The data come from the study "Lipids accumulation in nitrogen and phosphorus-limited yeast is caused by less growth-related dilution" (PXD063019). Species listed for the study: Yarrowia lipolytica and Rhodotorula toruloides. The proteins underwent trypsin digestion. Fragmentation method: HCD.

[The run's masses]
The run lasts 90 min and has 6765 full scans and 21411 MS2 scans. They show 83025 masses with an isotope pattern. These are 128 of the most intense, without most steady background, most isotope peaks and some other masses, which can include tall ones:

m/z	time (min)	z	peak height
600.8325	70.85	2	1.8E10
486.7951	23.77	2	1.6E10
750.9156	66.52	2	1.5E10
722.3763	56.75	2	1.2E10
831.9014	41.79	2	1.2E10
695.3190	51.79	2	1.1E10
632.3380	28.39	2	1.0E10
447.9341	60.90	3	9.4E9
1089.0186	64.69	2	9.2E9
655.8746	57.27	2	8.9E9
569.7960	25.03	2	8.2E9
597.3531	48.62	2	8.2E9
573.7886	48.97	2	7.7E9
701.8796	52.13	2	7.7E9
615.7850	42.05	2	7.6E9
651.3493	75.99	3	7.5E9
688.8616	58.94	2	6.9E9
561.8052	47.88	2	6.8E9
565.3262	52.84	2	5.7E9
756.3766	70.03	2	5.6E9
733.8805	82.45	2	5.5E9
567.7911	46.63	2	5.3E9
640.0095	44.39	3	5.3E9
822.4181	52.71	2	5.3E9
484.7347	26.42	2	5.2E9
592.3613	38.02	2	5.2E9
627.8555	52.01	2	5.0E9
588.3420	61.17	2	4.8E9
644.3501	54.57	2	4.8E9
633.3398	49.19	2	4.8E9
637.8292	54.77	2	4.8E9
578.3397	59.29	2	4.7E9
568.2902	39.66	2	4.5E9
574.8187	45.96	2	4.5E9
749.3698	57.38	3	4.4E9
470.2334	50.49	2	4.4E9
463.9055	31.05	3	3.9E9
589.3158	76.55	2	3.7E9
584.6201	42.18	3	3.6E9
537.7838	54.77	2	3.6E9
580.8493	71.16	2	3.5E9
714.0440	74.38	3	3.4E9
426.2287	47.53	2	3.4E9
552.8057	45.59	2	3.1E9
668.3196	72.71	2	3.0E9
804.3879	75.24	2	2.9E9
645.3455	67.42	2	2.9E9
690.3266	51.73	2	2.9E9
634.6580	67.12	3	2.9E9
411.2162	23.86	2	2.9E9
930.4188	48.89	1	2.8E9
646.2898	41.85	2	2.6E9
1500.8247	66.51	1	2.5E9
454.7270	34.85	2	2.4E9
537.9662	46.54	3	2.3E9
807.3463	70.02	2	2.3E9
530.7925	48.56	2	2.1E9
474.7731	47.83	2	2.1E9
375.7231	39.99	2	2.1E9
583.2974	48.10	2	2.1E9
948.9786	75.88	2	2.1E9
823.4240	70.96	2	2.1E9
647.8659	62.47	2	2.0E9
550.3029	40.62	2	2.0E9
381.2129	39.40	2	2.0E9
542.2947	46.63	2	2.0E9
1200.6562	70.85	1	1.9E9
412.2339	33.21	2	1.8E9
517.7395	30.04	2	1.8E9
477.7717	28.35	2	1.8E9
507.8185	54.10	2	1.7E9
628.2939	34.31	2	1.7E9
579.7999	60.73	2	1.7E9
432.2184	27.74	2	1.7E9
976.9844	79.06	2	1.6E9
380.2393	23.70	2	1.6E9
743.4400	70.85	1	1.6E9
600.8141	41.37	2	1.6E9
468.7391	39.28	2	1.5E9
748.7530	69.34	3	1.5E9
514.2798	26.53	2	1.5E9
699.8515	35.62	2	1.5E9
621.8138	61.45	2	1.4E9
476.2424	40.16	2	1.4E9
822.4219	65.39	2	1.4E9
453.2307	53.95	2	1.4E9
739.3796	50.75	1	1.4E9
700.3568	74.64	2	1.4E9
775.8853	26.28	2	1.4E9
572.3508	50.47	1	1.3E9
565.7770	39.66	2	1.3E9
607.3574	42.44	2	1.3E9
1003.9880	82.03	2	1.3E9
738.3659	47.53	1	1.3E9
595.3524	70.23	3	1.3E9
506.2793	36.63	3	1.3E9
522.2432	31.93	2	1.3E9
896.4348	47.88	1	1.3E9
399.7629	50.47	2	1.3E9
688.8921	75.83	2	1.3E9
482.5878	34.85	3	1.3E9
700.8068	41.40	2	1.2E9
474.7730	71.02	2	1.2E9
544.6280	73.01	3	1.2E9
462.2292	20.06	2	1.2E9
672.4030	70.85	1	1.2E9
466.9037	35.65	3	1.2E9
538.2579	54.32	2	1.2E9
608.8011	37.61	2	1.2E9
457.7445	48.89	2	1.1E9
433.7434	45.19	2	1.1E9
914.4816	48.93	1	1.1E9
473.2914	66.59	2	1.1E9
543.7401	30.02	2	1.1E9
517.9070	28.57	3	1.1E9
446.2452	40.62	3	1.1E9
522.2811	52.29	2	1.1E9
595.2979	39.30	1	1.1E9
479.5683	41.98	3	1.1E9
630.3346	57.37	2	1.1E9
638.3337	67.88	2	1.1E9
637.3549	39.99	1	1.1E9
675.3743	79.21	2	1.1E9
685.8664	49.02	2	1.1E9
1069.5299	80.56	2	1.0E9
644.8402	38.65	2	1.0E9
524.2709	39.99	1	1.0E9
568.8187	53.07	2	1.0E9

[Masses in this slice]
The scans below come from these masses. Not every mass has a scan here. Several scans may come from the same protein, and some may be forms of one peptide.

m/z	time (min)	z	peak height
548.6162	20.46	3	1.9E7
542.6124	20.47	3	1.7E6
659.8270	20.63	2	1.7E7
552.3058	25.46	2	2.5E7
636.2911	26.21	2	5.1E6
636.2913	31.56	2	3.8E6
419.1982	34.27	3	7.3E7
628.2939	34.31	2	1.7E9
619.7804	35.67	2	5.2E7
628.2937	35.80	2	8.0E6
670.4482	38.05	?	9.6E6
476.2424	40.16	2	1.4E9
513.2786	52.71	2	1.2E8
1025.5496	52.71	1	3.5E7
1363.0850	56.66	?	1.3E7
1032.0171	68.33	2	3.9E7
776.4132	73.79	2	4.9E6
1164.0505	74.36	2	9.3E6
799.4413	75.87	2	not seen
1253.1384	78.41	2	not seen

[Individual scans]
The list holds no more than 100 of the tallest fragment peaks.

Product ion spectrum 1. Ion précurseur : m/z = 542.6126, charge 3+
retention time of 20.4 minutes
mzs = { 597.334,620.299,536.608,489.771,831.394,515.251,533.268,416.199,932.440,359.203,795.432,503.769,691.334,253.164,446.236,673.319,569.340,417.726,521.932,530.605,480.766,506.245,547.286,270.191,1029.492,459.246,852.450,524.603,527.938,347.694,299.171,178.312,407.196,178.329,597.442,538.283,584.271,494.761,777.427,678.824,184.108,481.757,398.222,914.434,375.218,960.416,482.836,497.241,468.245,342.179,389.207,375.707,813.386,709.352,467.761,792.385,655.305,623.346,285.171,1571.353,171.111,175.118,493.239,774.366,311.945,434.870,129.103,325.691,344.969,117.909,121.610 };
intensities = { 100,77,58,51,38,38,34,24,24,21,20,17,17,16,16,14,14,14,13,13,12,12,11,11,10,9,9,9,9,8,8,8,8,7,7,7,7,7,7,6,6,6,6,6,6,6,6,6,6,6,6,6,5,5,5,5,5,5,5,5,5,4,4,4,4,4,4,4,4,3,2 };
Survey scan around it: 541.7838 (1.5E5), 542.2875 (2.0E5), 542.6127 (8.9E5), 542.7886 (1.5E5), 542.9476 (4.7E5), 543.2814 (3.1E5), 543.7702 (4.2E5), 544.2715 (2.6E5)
Ion assignments: 175.118 -> y_1 | 359.203 -> y_3 | 446.236 -> y_4 | 533.268 -> y_5 | 620.299 -> y_6 | 691.334 -> y_7 | 774.366 -> y_8 | 831.394 -> y_9 | 416.199 -> y_9++ | 932.440 -> y_10 | 1029.492 -> y_11 | 515.251 -> y_11++ | 678.824 -> y_14++ | 270.191 -> b_2 | 597.334 -> b_5 | 299.171 -> b_5++ | 347.694 -> b_6++ | 795.432 -> b_7 | 398.222 -> b_7++ | 852.450 -> b_8 | 468.245 -> b_9++ | 503.769 -> b_10++ | 547.286 -> b_11++ | 342.179 -> y_3-NH3 | 673.319 -> y_7-H2O | 813.386 -> y_9-H2O | 407.196 -> y_9-H2O++ | 914.434 -> y_10-H2O | 506.245 -> y_11-H2O++ | 253.164 -> b_2-NH3 | 777.427 -> b_7-H2O | 417.726 -> b_8-H2O++ | 459.246 -> b_9-H2O++ | 494.761 -> b_10-H2O++ | 538.283 -> b_11-H2O++ | 569.340 -> a_5 | 536.608 -> prec-H2O+++
Peptide: IRPTEPTGT(-18.01)ASSSPSR
Confidence: highly likely

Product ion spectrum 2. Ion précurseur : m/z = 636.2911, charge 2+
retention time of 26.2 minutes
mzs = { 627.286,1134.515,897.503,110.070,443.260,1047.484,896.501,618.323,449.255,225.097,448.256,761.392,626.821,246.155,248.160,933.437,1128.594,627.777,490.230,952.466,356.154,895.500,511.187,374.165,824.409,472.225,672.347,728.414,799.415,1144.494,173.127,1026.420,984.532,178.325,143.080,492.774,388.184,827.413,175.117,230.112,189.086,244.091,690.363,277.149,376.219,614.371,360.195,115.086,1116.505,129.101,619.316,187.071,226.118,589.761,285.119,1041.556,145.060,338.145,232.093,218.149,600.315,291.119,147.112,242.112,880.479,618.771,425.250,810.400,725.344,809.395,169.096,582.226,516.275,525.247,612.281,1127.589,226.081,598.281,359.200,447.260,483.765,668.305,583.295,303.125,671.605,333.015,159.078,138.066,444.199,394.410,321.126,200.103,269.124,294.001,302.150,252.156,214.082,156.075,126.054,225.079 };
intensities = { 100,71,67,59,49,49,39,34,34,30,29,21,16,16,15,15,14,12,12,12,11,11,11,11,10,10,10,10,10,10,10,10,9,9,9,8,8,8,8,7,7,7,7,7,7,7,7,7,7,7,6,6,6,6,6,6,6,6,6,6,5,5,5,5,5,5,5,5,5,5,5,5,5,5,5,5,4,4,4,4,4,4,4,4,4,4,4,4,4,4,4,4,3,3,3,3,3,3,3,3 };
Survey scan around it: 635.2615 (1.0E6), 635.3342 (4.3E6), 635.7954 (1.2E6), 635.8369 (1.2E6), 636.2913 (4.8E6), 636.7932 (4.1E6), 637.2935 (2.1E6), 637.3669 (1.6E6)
Ion assignments: 175.117 -> y_1 | 246.155 -> y_2 | 690.363 -> y_5 | 761.392 -> y_6 | 933.437 -> y_8 | 1047.484 -> y_9 | 1134.515 -> y_10 | 225.097 -> b_2 | 511.187 -> b_5 | 582.226 -> b_6 | 1026.420 -> b_9 | 672.347 -> y_5-H2O | 1116.505 -> y_10-H2O | 321.126 -> b_3-H2O | 627.286 -> prec-H2O++ | 627.777 -> prec-NH3++ | 244.091 -> int(GDA) | 110.070 -> imm. H
Peptide: HSNGDAW(+15.99)LEAR
Confidence: more likely than not

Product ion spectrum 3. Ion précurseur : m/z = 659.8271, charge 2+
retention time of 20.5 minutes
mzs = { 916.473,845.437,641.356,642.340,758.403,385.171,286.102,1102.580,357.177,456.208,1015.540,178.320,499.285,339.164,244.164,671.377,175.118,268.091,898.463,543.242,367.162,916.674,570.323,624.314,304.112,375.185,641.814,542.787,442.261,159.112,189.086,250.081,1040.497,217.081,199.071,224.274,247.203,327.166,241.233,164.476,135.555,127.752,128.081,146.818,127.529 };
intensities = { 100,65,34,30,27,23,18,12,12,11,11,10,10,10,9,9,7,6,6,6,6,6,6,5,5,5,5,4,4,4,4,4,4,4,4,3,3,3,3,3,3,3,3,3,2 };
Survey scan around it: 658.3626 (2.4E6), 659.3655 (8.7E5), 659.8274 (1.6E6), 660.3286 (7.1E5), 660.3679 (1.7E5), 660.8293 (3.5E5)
Ion assignments: 244.164 -> y_2 | 442.261 -> y_4 | 499.285 -> y_5 | 570.323 -> y_6 | 671.377 -> y_7 | 758.403 -> y_8 | 845.437 -> y_9 | 916.473 -> y_10 | 1015.540 -> y_11 | 1102.580 -> y_12 | 217.081 -> b_2 | 304.112 -> b_3 | 898.463 -> y_10-H2O | 542.787 -> y_12-H2O++ | 199.071 -> b_2-H2O | 286.102 -> b_3-H2O | 385.171 -> b_4-H2O | 456.208 -> b_5-H2O | 543.242 -> b_6-H2O | 189.086 -> a_2 | 327.166 -> int(TAGP)
Peptide: ESSVASSTAGPTPK
Confidence: almost certain

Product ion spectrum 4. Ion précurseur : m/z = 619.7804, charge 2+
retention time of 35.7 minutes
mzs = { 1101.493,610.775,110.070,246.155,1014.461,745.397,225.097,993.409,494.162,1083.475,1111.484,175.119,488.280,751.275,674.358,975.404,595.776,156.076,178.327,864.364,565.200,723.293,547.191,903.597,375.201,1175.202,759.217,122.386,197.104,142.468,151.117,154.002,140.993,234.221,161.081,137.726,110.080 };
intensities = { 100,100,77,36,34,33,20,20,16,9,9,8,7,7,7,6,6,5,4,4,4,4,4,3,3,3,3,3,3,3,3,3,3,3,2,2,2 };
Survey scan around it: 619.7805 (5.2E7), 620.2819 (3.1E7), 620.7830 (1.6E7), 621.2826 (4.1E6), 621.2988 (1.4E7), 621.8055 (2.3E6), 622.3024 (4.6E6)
Ion assignments: 175.119 -> y_1 | 246.155 -> y_2 | 375.201 -> y_3 | 488.280 -> y_4 | 674.358 -> y_5 | 745.397 -> y_6 | 1014.461 -> y_9 | 1101.493 -> y_10 | 225.097 -> b_2 | 494.162 -> b_5 | 565.200 -> b_6 | 751.275 -> b_7 | 864.364 -> b_8 | 993.409 -> b_9 | 1083.475 -> y_10-H2O | 547.191 -> b_6-H2O | 975.404 -> b_9-H2O | 197.104 -> a_2 | 610.775 -> prec-H2O++ | 110.070 -> imm. H
Peptide: HSN(-17.03)GDAWLEAR
Confidence: more likely than not

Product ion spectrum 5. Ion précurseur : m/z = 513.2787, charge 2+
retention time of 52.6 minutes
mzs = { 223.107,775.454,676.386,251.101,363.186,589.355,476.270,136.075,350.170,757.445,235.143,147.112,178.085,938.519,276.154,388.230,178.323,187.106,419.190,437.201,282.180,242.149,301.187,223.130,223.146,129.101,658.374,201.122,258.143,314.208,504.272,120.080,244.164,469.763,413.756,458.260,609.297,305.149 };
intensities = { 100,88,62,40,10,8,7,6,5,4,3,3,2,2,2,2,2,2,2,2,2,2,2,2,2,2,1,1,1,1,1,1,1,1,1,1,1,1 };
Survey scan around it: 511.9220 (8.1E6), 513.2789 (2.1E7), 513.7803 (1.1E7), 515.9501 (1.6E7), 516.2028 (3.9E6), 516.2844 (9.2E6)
Ion assignments: 147.112 -> y_1 | 276.154 -> y_2 | 363.186 -> y_3 | 476.270 -> y_4 | 589.355 -> y_5 | 676.386 -> y_6 | 775.454 -> y_7 | 388.230 -> y_7++ | 938.519 -> y_8 | 469.763 -> y_8++ | 251.101 -> b_2 | 350.170 -> b_3 | 437.201 -> b_4 | 129.101 -> y_1-H2O | 258.143 -> y_2-H2O | 458.260 -> y_4-H2O | 658.374 -> y_6-H2O | 757.445 -> y_7-H2O | 419.190 -> b_4-H2O | 223.107 -> a_2 | 504.272 -> prec-H2O++ | 187.106 -> int(VS) | 201.122 -> int(SL) | 314.208 -> int(SLL) | 136.075 -> imm. Y
Peptide: SYVSLLSEK
Confidence: almost certain

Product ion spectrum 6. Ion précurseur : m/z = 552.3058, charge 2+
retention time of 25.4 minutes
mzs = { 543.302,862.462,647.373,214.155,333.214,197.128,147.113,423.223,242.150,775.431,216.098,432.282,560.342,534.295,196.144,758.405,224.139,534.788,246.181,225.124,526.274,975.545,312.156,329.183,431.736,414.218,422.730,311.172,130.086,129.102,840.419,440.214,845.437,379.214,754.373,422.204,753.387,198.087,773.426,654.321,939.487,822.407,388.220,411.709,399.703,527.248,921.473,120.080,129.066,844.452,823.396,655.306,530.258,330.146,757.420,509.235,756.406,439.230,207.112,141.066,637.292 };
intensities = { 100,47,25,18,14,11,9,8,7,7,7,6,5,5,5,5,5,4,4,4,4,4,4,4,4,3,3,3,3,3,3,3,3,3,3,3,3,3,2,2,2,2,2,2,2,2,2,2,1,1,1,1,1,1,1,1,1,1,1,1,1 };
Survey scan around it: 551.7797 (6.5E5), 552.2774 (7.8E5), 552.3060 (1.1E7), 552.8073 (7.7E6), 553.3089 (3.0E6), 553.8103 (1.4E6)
Ion assignments: 147.113 -> y_1 | 246.181 -> y_2 | 333.214 -> y_3 | 432.282 -> y_4 | 560.342 -> y_5 | 647.373 -> y_6 | 775.431 -> y_7 | 388.220 -> y_7++ | 862.462 -> y_8 | 431.736 -> y_8++ | 975.545 -> y_9 | 242.150 -> b_2 | 329.183 -> b_3 | 129.102 -> y_1-H2O | 130.086 -> y_1-NH3 | 757.420 -> y_7-H2O | 758.405 -> y_7-NH3 | 379.214 -> y_7-H2O++ | 844.452 -> y_8-H2O | 845.437 -> y_8-NH3 | 422.730 -> y_8-H2O++ | 423.223 -> y_8-NH3++ | 224.139 -> b_2-H2O | 225.124 -> b_2-NH3 | 311.172 -> b_3-H2O | 312.156 -> b_3-NH3 | 439.230 -> b_4-H2O | 440.214 -> b_4-NH3 | 527.248 -> b_5-NH3 | 654.321 -> b_6-H2O | 655.306 -> b_6-NH3 | 753.387 -> b_7-H2O | 754.373 -> b_7-NH3 | 840.419 -> b_8-H2O | 939.487 -> b_9-H2O | 214.155 -> a_2 | 543.302 -> prec-H2O++ | 198.087 -> int(SQ-H2O) | 216.098 -> int(SQ)
Peptide: QLSQSQVSVK
Confidence: almost certain

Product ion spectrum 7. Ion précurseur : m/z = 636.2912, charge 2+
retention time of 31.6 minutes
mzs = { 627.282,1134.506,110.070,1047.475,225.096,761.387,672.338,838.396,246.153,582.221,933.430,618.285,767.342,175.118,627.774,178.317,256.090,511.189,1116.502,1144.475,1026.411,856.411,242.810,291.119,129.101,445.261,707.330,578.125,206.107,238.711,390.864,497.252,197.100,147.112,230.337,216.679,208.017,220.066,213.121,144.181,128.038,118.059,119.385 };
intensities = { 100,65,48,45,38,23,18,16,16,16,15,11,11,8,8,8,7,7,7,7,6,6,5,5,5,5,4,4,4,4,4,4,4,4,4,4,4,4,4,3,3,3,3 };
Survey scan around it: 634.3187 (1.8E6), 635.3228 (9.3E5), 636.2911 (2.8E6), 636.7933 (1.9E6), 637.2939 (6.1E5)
Ion assignments: 175.118 -> y_1 | 246.153 -> y_2 | 761.387 -> y_6 | 933.430 -> y_8 | 1047.475 -> y_9 | 1134.506 -> y_10 | 225.096 -> b_2 | 511.189 -> b_5 | 582.221 -> b_6 | 1026.411 -> b_9 | 672.338 -> y_5-H2O | 1116.502 -> y_10-H2O | 197.100 -> a_2 | 627.282 -> prec-H2O++ | 627.774 -> prec-NH3++ | 110.070 -> imm. H
Peptide: HSNGDAW(+15.99)LEAR
Confidence: more likely than not

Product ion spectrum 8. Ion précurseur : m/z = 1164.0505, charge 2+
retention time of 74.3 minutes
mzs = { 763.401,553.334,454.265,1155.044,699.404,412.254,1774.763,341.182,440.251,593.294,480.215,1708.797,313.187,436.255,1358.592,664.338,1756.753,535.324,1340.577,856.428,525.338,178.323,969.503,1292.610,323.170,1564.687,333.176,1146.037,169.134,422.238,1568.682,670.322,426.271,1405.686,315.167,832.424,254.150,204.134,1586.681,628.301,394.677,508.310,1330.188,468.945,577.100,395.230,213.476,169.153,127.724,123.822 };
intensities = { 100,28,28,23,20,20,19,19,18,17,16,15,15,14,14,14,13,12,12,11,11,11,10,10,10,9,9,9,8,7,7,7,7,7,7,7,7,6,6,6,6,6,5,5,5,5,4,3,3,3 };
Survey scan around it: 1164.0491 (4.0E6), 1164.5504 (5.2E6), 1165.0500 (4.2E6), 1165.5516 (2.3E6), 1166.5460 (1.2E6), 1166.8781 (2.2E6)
Ion assignments: 204.134 -> y_2 | 333.176 -> y_3 | 1358.592 -> y_13 | 1774.763 -> y_17 | 341.182 -> b_4 | 440.251 -> b_5 | 553.334 -> b_6 | 856.428 -> b_9 | 969.503 -> b_10 | 315.167 -> y_3-H2O | 1340.577 -> y_13-H2O | 1568.682 -> y_15-H2O | 1756.753 -> y_17-H2O | 323.170 -> b_4-H2O | 422.238 -> b_5-H2O | 535.324 -> b_6-H2O | 313.187 -> a_4 | 412.254 -> a_5 | 525.338 -> a_6 | 1155.044 -> prec-H2O++ | 254.150 -> int(GPV)
Peptide: VSGPVIGMDLGTTNSC(+47.98)VALMEGK
Confidence: less likely

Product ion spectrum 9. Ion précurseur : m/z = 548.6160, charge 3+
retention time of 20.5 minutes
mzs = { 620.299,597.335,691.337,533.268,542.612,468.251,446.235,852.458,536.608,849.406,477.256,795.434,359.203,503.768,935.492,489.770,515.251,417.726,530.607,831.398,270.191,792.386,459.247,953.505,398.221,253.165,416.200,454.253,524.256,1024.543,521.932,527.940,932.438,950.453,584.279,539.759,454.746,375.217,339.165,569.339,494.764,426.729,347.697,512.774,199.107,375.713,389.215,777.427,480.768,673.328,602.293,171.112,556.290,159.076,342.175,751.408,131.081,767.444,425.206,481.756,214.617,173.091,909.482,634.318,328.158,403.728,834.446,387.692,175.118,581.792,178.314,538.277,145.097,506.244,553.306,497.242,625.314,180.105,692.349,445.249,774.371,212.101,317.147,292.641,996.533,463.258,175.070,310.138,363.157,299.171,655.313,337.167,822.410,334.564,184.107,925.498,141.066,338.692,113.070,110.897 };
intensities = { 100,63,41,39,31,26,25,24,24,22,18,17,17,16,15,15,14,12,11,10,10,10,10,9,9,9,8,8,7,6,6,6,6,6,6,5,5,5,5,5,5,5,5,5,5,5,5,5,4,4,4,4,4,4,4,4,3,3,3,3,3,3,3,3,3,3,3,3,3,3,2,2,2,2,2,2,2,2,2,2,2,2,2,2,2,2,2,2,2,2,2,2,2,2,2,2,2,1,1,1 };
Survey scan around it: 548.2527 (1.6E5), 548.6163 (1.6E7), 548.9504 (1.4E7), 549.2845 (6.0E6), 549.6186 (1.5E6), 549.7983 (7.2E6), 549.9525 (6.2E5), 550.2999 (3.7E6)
Against scan 1, this peptide measures about 18.01 Da heavier. The peaks in common include that scan's b_7++, b_8, y_1, y_3, y_4, y_5, y_6 and y_7. Moved by the same mass, divided by the ion's charge: scan 1's b_9++ to 477.256, b_10++ to 512.774, b_11++ to 556.290, y_8 to 792.386, y_9 to 849.406.
Ion assignments: 175.118 -> y_1 | 359.203 -> y_3 | 180.105 -> y_3++ | 446.235 -> y_4 | 533.268 -> y_5 | 620.299 -> y_6 | 691.337 -> y_7 | 792.386 -> y_8 | 849.406 -> y_9 | 425.206 -> y_9++ | 950.453 -> y_10 | 524.256 -> y_11++ | 270.191 -> b_2 | 597.335 -> b_5 | 299.171 -> b_5++ | 347.697 -> b_6++ | 795.434 -> b_7 | 398.221 -> b_7++ | 852.458 -> b_8 | 426.729 -> b_8++ | 953.505 -> b_9 | 477.256 -> b_9++ | 1024.543 -> b_10 | 512.774 -> b_10++ | 556.290 -> b_11++ | 342.175 -> y_3-NH3 | 214.617 -> y_4-H2O++ | 515.251 -> y_5-H2O | 602.293 -> y_6-H2O | 673.328 -> y_7-H2O | 337.167 -> y_7-H2O++ | 774.371 -> y_8-H2O | 387.692 -> y_8-H2O++ | 831.398 -> y_9-H2O | 416.200 -> y_9-H2O++ | 932.438 -> y_10-H2O | 253.165 -> b_2-NH3 | 338.692 -> b_6-H2O++ | 777.427 -> b_7-H2O | 389.215 -> b_7-H2O++ | 834.446 -> b_8-H2O | 417.726 -> b_8-H2O++ | 935.492 -> b_9-H2O | 468.251 -> b_9-H2O++ | 503.768 -> b_10-H2O++ | 634.318 -> b_13-H2O++ | 569.339 -> a_5 | 767.444 -> a_7 | 542.612 -> prec-H2O+++ | 131.081 -> int(TG-CO) | 141.066 -> int(TG-H2O) | 145.097 -> int(TA-CO) | 159.076 -> int(TG) | 171.112 -> int(PT-CO) | 173.091 -> int(TA) | 175.070 -> int(SS) | 199.107 -> int(PT) | 317.147 -> int(GTAS)
Peptide: IRPTEPTGTASSSPSR
Confidence: almost certain

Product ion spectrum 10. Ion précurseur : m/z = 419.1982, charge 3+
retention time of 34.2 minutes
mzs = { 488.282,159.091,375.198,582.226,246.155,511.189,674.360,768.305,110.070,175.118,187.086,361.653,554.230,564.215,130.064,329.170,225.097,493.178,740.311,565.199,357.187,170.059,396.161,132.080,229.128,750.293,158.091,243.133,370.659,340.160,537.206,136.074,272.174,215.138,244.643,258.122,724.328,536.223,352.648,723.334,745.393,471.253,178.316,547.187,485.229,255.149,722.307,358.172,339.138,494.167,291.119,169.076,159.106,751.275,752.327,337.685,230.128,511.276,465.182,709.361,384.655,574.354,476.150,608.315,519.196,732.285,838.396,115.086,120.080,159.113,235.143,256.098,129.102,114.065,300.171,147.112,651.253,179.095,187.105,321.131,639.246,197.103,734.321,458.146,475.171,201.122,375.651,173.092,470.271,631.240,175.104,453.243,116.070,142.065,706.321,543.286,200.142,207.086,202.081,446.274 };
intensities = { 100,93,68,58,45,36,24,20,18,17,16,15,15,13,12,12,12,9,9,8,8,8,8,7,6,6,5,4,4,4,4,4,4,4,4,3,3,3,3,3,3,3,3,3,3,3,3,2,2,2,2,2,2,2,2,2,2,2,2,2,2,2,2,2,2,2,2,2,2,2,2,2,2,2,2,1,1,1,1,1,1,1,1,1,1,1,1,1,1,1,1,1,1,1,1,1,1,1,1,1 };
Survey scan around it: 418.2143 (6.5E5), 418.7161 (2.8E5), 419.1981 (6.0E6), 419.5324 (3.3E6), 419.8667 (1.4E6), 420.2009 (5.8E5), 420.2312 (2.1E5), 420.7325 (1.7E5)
Ion assignments: 175.118 -> y_1 | 246.155 -> y_2 | 375.198 -> y_3 | 488.282 -> y_4 | 244.643 -> y_4++ | 674.360 -> y_5 | 337.685 -> y_5++ | 745.393 -> y_6 | 225.097 -> b_2 | 339.138 -> b_3 | 396.161 -> b_4 | 511.189 -> b_5 | 256.098 -> b_5++ | 582.226 -> b_6 | 768.305 -> b_7 | 384.655 -> b_7++ | 158.091 -> y_1-NH3 | 229.128 -> y_2-NH3 | 357.187 -> y_3-H2O | 358.172 -> y_3-NH3 | 179.095 -> y_3-H2O++ | 470.271 -> y_4-H2O | 471.253 -> y_4-NH3 | 329.170 -> y_5-NH3++ | 207.086 -> b_2-H2O | 321.131 -> b_3-H2O | 493.178 -> b_5-H2O | 494.167 -> b_5-NH3 | 564.215 -> b_6-H2O | 565.199 -> b_6-NH3 | 750.293 -> b_7-H2O | 751.275 -> b_7-NH3 | 375.651 -> b_7-H2O++ | 197.103 -> a_2 | 554.230 -> a_6 | 740.311 -> a_7 | 202.081 -> int(SN) | 215.138 -> int(LE-CO) | 230.128 -> int(AW-CO) | 243.133 -> int(LE) | 258.122 -> int(AW) | 272.174 -> int(WL-CO) | 300.171 -> int(WL) | 110.070 -> imm. H | 159.091 -> imm. W
Peptide: HSNGDAWLEAR
Confidence: almost certain

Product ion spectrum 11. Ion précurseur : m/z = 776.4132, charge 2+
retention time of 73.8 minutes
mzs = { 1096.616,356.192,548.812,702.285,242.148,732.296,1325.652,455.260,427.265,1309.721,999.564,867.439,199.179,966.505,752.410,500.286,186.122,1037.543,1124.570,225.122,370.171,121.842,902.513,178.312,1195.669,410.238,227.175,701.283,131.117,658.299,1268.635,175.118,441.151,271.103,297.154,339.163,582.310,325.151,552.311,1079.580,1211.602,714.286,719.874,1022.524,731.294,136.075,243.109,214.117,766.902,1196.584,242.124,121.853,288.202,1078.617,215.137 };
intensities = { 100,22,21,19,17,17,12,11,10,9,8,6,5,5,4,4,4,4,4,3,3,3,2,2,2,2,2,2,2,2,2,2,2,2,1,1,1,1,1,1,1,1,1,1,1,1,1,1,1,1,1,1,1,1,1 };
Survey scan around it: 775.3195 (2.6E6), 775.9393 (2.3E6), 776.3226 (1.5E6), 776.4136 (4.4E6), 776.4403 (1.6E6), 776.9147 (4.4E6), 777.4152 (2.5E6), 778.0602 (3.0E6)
Ion assignments: 175.118 -> y_1 | 288.202 -> y_2 | 582.310 -> y_4 | 752.410 -> y_6 | 867.439 -> y_7 | 966.505 -> y_8 | 1037.543 -> y_9 | 1124.570 -> y_10 | 1211.602 -> y_11 | 1268.635 -> y_12 | 1325.652 -> y_13 | 719.874 -> y_14++ | 227.175 -> b_2 | 410.238 -> b_5-H2O | 199.179 -> a_2 | 136.075 -> imm. Y
Peptide: ILGGSSAVN(+0.98)GLYMIR
Confidence: almost certain

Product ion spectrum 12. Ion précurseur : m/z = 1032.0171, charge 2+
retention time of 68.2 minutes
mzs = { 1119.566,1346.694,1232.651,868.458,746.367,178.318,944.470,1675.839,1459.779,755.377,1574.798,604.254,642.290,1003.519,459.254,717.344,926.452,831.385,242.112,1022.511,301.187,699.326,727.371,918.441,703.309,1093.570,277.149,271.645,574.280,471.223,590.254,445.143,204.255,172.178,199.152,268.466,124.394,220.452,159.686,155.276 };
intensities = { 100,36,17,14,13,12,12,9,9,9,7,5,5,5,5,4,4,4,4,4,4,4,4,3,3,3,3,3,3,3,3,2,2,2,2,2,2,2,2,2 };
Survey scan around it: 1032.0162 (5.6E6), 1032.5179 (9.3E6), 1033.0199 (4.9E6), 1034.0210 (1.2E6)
Ion assignments: 301.187 -> y_3 | 459.254 -> y_5 | 574.280 -> y_6 | 746.367 -> y_8 | 1022.511 -> y_10 | 1119.566 -> y_11 | 1232.651 -> y_12 | 1346.694 -> y_13 | 1459.779 -> y_14 | 1574.798 -> y_15 | 604.254 -> b_6 | 717.344 -> b_7 | 831.385 -> b_8 | 944.470 -> b_9 | 1675.839 -> b_16 | 242.112 -> b_3-H2O | 471.223 -> b_5-H2O | 699.326 -> b_7-H2O | 926.452 -> b_9-H2O
Peptide: STAQTDINLPYITADASGPK
Confidence: almost certain

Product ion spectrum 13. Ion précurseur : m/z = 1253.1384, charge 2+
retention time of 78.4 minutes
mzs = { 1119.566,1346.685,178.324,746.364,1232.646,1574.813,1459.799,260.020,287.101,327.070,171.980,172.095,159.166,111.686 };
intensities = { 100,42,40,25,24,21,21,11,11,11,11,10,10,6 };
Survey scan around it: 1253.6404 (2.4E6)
Compared with scan 12, the neutral mass is about 442.24 Da heavier. Recurring here: that scan's y_8, y_11, y_12, y_13, y_14 and y_15.
Ion assignments: 746.364 -> y_8 | 1119.566 -> y_11 | 1232.646 -> y_12 | 1346.685 -> y_13 | 1459.799 -> y_14 | 1574.813 -> y_15
Peptide: IELSSTAQTDINLPYITADASGPK
Confidence: highly likely

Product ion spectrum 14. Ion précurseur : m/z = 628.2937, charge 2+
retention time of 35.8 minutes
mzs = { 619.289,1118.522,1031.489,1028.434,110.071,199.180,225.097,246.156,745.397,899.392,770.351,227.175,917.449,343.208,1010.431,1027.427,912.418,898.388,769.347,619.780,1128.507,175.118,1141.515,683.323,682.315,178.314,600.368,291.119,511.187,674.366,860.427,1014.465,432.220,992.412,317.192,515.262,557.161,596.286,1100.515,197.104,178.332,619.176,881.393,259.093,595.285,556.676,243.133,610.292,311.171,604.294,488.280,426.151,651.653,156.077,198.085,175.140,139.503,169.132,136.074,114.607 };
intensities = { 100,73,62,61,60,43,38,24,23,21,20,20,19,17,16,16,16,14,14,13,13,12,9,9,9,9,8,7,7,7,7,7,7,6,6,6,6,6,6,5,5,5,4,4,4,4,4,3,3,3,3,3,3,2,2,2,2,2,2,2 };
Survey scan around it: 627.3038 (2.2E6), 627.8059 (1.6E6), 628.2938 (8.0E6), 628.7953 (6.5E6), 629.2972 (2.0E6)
The same neutral mass as scan 10, at another charge, but 2 min later. The peaks in common include that scan's b_2, b_5, y_1, y_2, y_4, y_5 and y_6.
Ion assignments: 175.118 -> y_1 | 246.156 -> y_2 | 488.280 -> y_4 | 674.366 -> y_5 | 745.397 -> y_6 | 860.427 -> y_7 | 917.449 -> y_8 | 1031.489 -> y_9 | 1118.522 -> y_10 | 225.097 -> b_2 | 511.187 -> b_5 | 881.393 -> b_8 | 1010.431 -> b_9 | 1014.465 -> y_9-NH3 | 1100.515 -> y_10-H2O | 992.412 -> b_9-H2O | 197.104 -> a_2 | 619.289 -> prec-H2O++ | 619.780 -> prec-NH3++ | 243.133 -> int(LE) | 110.071 -> imm. H
Peptide: HSNGDAWLEAR
Confidence: almost certain

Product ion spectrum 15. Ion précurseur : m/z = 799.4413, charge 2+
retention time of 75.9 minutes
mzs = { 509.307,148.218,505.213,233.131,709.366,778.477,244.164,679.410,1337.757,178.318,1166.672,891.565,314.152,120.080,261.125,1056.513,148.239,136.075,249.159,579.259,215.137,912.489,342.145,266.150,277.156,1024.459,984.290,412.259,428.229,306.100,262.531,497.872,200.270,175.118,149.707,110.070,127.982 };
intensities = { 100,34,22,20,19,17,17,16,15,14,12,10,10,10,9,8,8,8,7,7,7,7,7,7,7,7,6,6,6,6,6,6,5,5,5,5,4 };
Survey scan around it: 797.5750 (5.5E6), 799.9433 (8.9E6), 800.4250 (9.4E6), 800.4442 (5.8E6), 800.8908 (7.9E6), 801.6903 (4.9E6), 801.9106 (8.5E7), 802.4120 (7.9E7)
Ion assignments: 244.164 -> y_2 | 412.259 -> y_4 | 509.307 -> y_5 | 679.410 -> y_7 | 778.477 -> y_8 | 891.565 -> y_9 | 1166.672 -> y_11 | 1337.757 -> y_13 | 261.125 -> b_2 | 579.259 -> b_5 | 912.489 -> b_9-CH4SO | 233.131 -> a_2 | 266.150 -> int(PPA) | 120.080 -> imm. F
Peptide: M(+15.99)LGNFQLVGIPPAPK
Confidence: almost certain

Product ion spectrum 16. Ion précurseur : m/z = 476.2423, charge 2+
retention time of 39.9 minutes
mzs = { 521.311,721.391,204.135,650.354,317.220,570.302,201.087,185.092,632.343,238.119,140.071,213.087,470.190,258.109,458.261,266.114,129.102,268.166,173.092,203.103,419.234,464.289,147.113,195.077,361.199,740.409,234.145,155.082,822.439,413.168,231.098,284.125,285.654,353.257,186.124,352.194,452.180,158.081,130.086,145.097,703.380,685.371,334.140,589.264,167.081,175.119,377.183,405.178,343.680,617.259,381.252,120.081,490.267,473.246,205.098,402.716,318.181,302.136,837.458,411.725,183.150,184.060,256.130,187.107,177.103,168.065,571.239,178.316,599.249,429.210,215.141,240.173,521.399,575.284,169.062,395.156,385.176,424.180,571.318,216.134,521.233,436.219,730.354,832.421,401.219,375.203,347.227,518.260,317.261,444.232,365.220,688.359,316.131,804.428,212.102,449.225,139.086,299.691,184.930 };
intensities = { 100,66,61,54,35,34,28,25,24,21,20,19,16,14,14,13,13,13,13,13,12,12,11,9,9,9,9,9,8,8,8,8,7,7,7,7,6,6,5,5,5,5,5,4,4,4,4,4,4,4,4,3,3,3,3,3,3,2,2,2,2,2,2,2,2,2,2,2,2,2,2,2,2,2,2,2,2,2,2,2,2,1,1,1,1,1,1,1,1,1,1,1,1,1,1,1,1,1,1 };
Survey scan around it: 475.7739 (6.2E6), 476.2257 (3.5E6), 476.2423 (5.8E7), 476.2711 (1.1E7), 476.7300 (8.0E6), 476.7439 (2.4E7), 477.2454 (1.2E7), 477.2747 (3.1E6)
Ion assignments: 147.113 -> y_1 | 204.135 -> y_2 | 317.220 -> y_3 | 464.289 -> y_4 | 521.311 -> y_5 | 650.354 -> y_6 | 721.391 -> y_7 | 361.199 -> y_7++ | 822.439 -> y_8 | 411.725 -> y_8++ | 231.098 -> b_2 | 302.136 -> b_3 | 129.102 -> y_1-H2O | 130.086 -> y_1-NH3 | 186.124 -> y_2-H2O | 187.107 -> y_2-NH3 | 632.343 -> y_6-H2O | 703.380 -> y_7-H2O | 352.194 -> y_7-H2O++ | 804.428 -> y_8-H2O | 402.716 -> y_8-H2O++ | 213.087 -> b_2-H2O | 284.125 -> b_3-H2O | 413.168 -> b_4-H2O | 470.190 -> b_5-H2O | 617.259 -> b_6-H2O | 203.103 -> a_2 | 145.097 -> int(TA-CO) | 155.082 -> int(TA-H2O) | 173.092 -> int(TA) | 177.103 -> int(GF-CO) | 201.087 -> int(AE) | 205.098 -> int(GF) | 258.109 -> int(AEG) | 316.131 -> int(EGF-H2O) | 318.181 -> int(GFL) | 334.140 -> int(EGF) | 375.203 -> int(GFLG) | 405.178 -> int(AEGF) | 120.081 -> imm. F
Peptide: ETAEGFLGK
Confidence: almost certain

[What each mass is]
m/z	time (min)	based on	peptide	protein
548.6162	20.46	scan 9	IRPTEPTGTASSSPSR	BY PROTMAP: gi|342321017|gb|EGU12955.1| Proteophosphoglycan ppg4 [Rhodotorula glutinis ATCC 204091] (A0A0K3CBH1)
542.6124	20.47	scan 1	IRPTEPTGT(-18.01)ASSSPSR	BY PROTMAP: gi|342321017|gb|EGU12955.1| Proteophosphoglycan ppg4 [Rhodotorula glutinis ATCC 204091] (A0A0K3CBH1)
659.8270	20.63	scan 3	ESSVASSTAGPTPK	BY PROTMAP: gi|342321017|gb|EGU12955.1| Proteophosphoglycan ppg4 [Rhodotorula glutinis ATCC 204091] (A0A0K3CBH1)
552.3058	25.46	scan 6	QLSQSQVSVK	BY PROTMAP: gi|472585459|gb|EMS23013.1| Usp (Universal stress protein) family protein [Rhodosporidium toruloides NP11] gi|647399427|emb|CDR44189.1| RHTO0S09e01024g1_1 [Rhodosporidium toruloides] (A0A0K3CMM8)
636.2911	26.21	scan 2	HSNGDAW(+15.99)LEAR (uncertain)	Iron-sulfur cluster biogenesis chaperone, mitochondrial (A0A061B5K6), if the peptide is right
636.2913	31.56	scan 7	HSNGDAW(+15.99)LEAR (uncertain)	Iron-sulfur cluster biogenesis chaperone, mitochondrial (A0A061B5K6), if the peptide is right
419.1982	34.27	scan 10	HSNGDAWLEAR	Iron-sulfur cluster biogenesis chaperone, mitochondrial (A0A061B5K6)
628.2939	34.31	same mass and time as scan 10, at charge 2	HSNGDAWLEAR	Iron-sulfur cluster biogenesis chaperone, mitochondrial (A0A061B5K6)
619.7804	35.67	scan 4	HSN(-17.03)GDAWLEAR (uncertain)	Iron-sulfur cluster biogenesis chaperone, mitochondrial (A0A061B5K6), if the peptide is right
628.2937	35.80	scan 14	HSNGDAWLEAR	Iron-sulfur cluster biogenesis chaperone, mitochondrial (A0A061B5K6)
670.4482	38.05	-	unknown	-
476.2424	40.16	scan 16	ETAEGFLGK	Iron-sulfur cluster biogenesis chaperone, mitochondrial (A0A061B5K6)
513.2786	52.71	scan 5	SYVSLLSEK	BY PROTMAP: gi|472585459|gb|EMS23013.1| Usp (Universal stress protein) family protein [Rhodosporidium toruloides NP11] gi|647399427|emb|CDR44189.1| RHTO0S09e01024g1_1 [Rhodosporidium toruloides] (A0A0K3CMM8)
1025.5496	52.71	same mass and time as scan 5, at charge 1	SYVSLLSEK	BY PROTMAP: gi|472585459|gb|EMS23013.1| Usp (Universal stress protein) family protein [Rhodosporidium toruloides NP11] gi|647399427|emb|CDR44189.1| RHTO0S09e01024g1_1 [Rhodosporidium toruloides] (A0A0K3CMM8)
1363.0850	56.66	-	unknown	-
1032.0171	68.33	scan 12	STAQTDINLPYITADASGPK	Iron-sulfur cluster biogenesis chaperone, mitochondrial (A0A061B5K6)
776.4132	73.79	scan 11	ILGGSSAVN(+0.98)GLYMIR	GMC oxidoreductase (A0A0K3CVN5)
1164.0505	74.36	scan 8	VSGPVIGMDLGTTNSC(+47.98)VALMEGK (only a guess)	Iron-sulfur cluster biogenesis chaperone, mitochondrial (A0A061B5K6), if the peptide is right
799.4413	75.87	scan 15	M(+15.99)LGNFQLVGIPPAPK	Iron-sulfur cluster biogenesis chaperone, mitochondrial (A0A061B5K6)
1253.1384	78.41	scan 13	IELSSTAQTDINLPYITADASGPK	Iron-sulfur cluster biogenesis chaperone, mitochondrial (A0A061B5K6)

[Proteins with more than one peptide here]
- Scans 1, 3 and 9: 2 peptides of BY PROTMAP: gi|342321017|gb|EGU12955.1| Proteophosphoglycan ppg4 [Rhodotorula glutinis ATCC 204091] (FGENESH: predicted gene_5.505, A0A0K3CBH1). These scans cover residues 345-358 and 466-481 of its 1171 residues.
- Scans 5 and 6: 2 peptides of BY PROTMAP: gi|472585459|gb|EMS23013.1| Usp (Universal stress protein) family protein [Rhodosporidium toruloides NP11] gi|647399427|emb|CDR44189.1| RHTO0S09e01024g1_1 [Rhodosporidium toruloides] (FGENESH: predicted gene_11.294, A0A0K3CMM8). These scans cover residues 310-318 and 322-331 of its 428 residues.
- Scans 10, 12, 13, 14, 15 and 16: 5 peptides of Iron-sulfur cluster biogenesis chaperone, mitochondrial (RHTO0S_10e00210g, A0A061B5K6). These scans cover residues 127-137, 156-164, 297-320 and 479-493 of its 660 residues. Scans 2, 4, 7 and 8 may belong here too.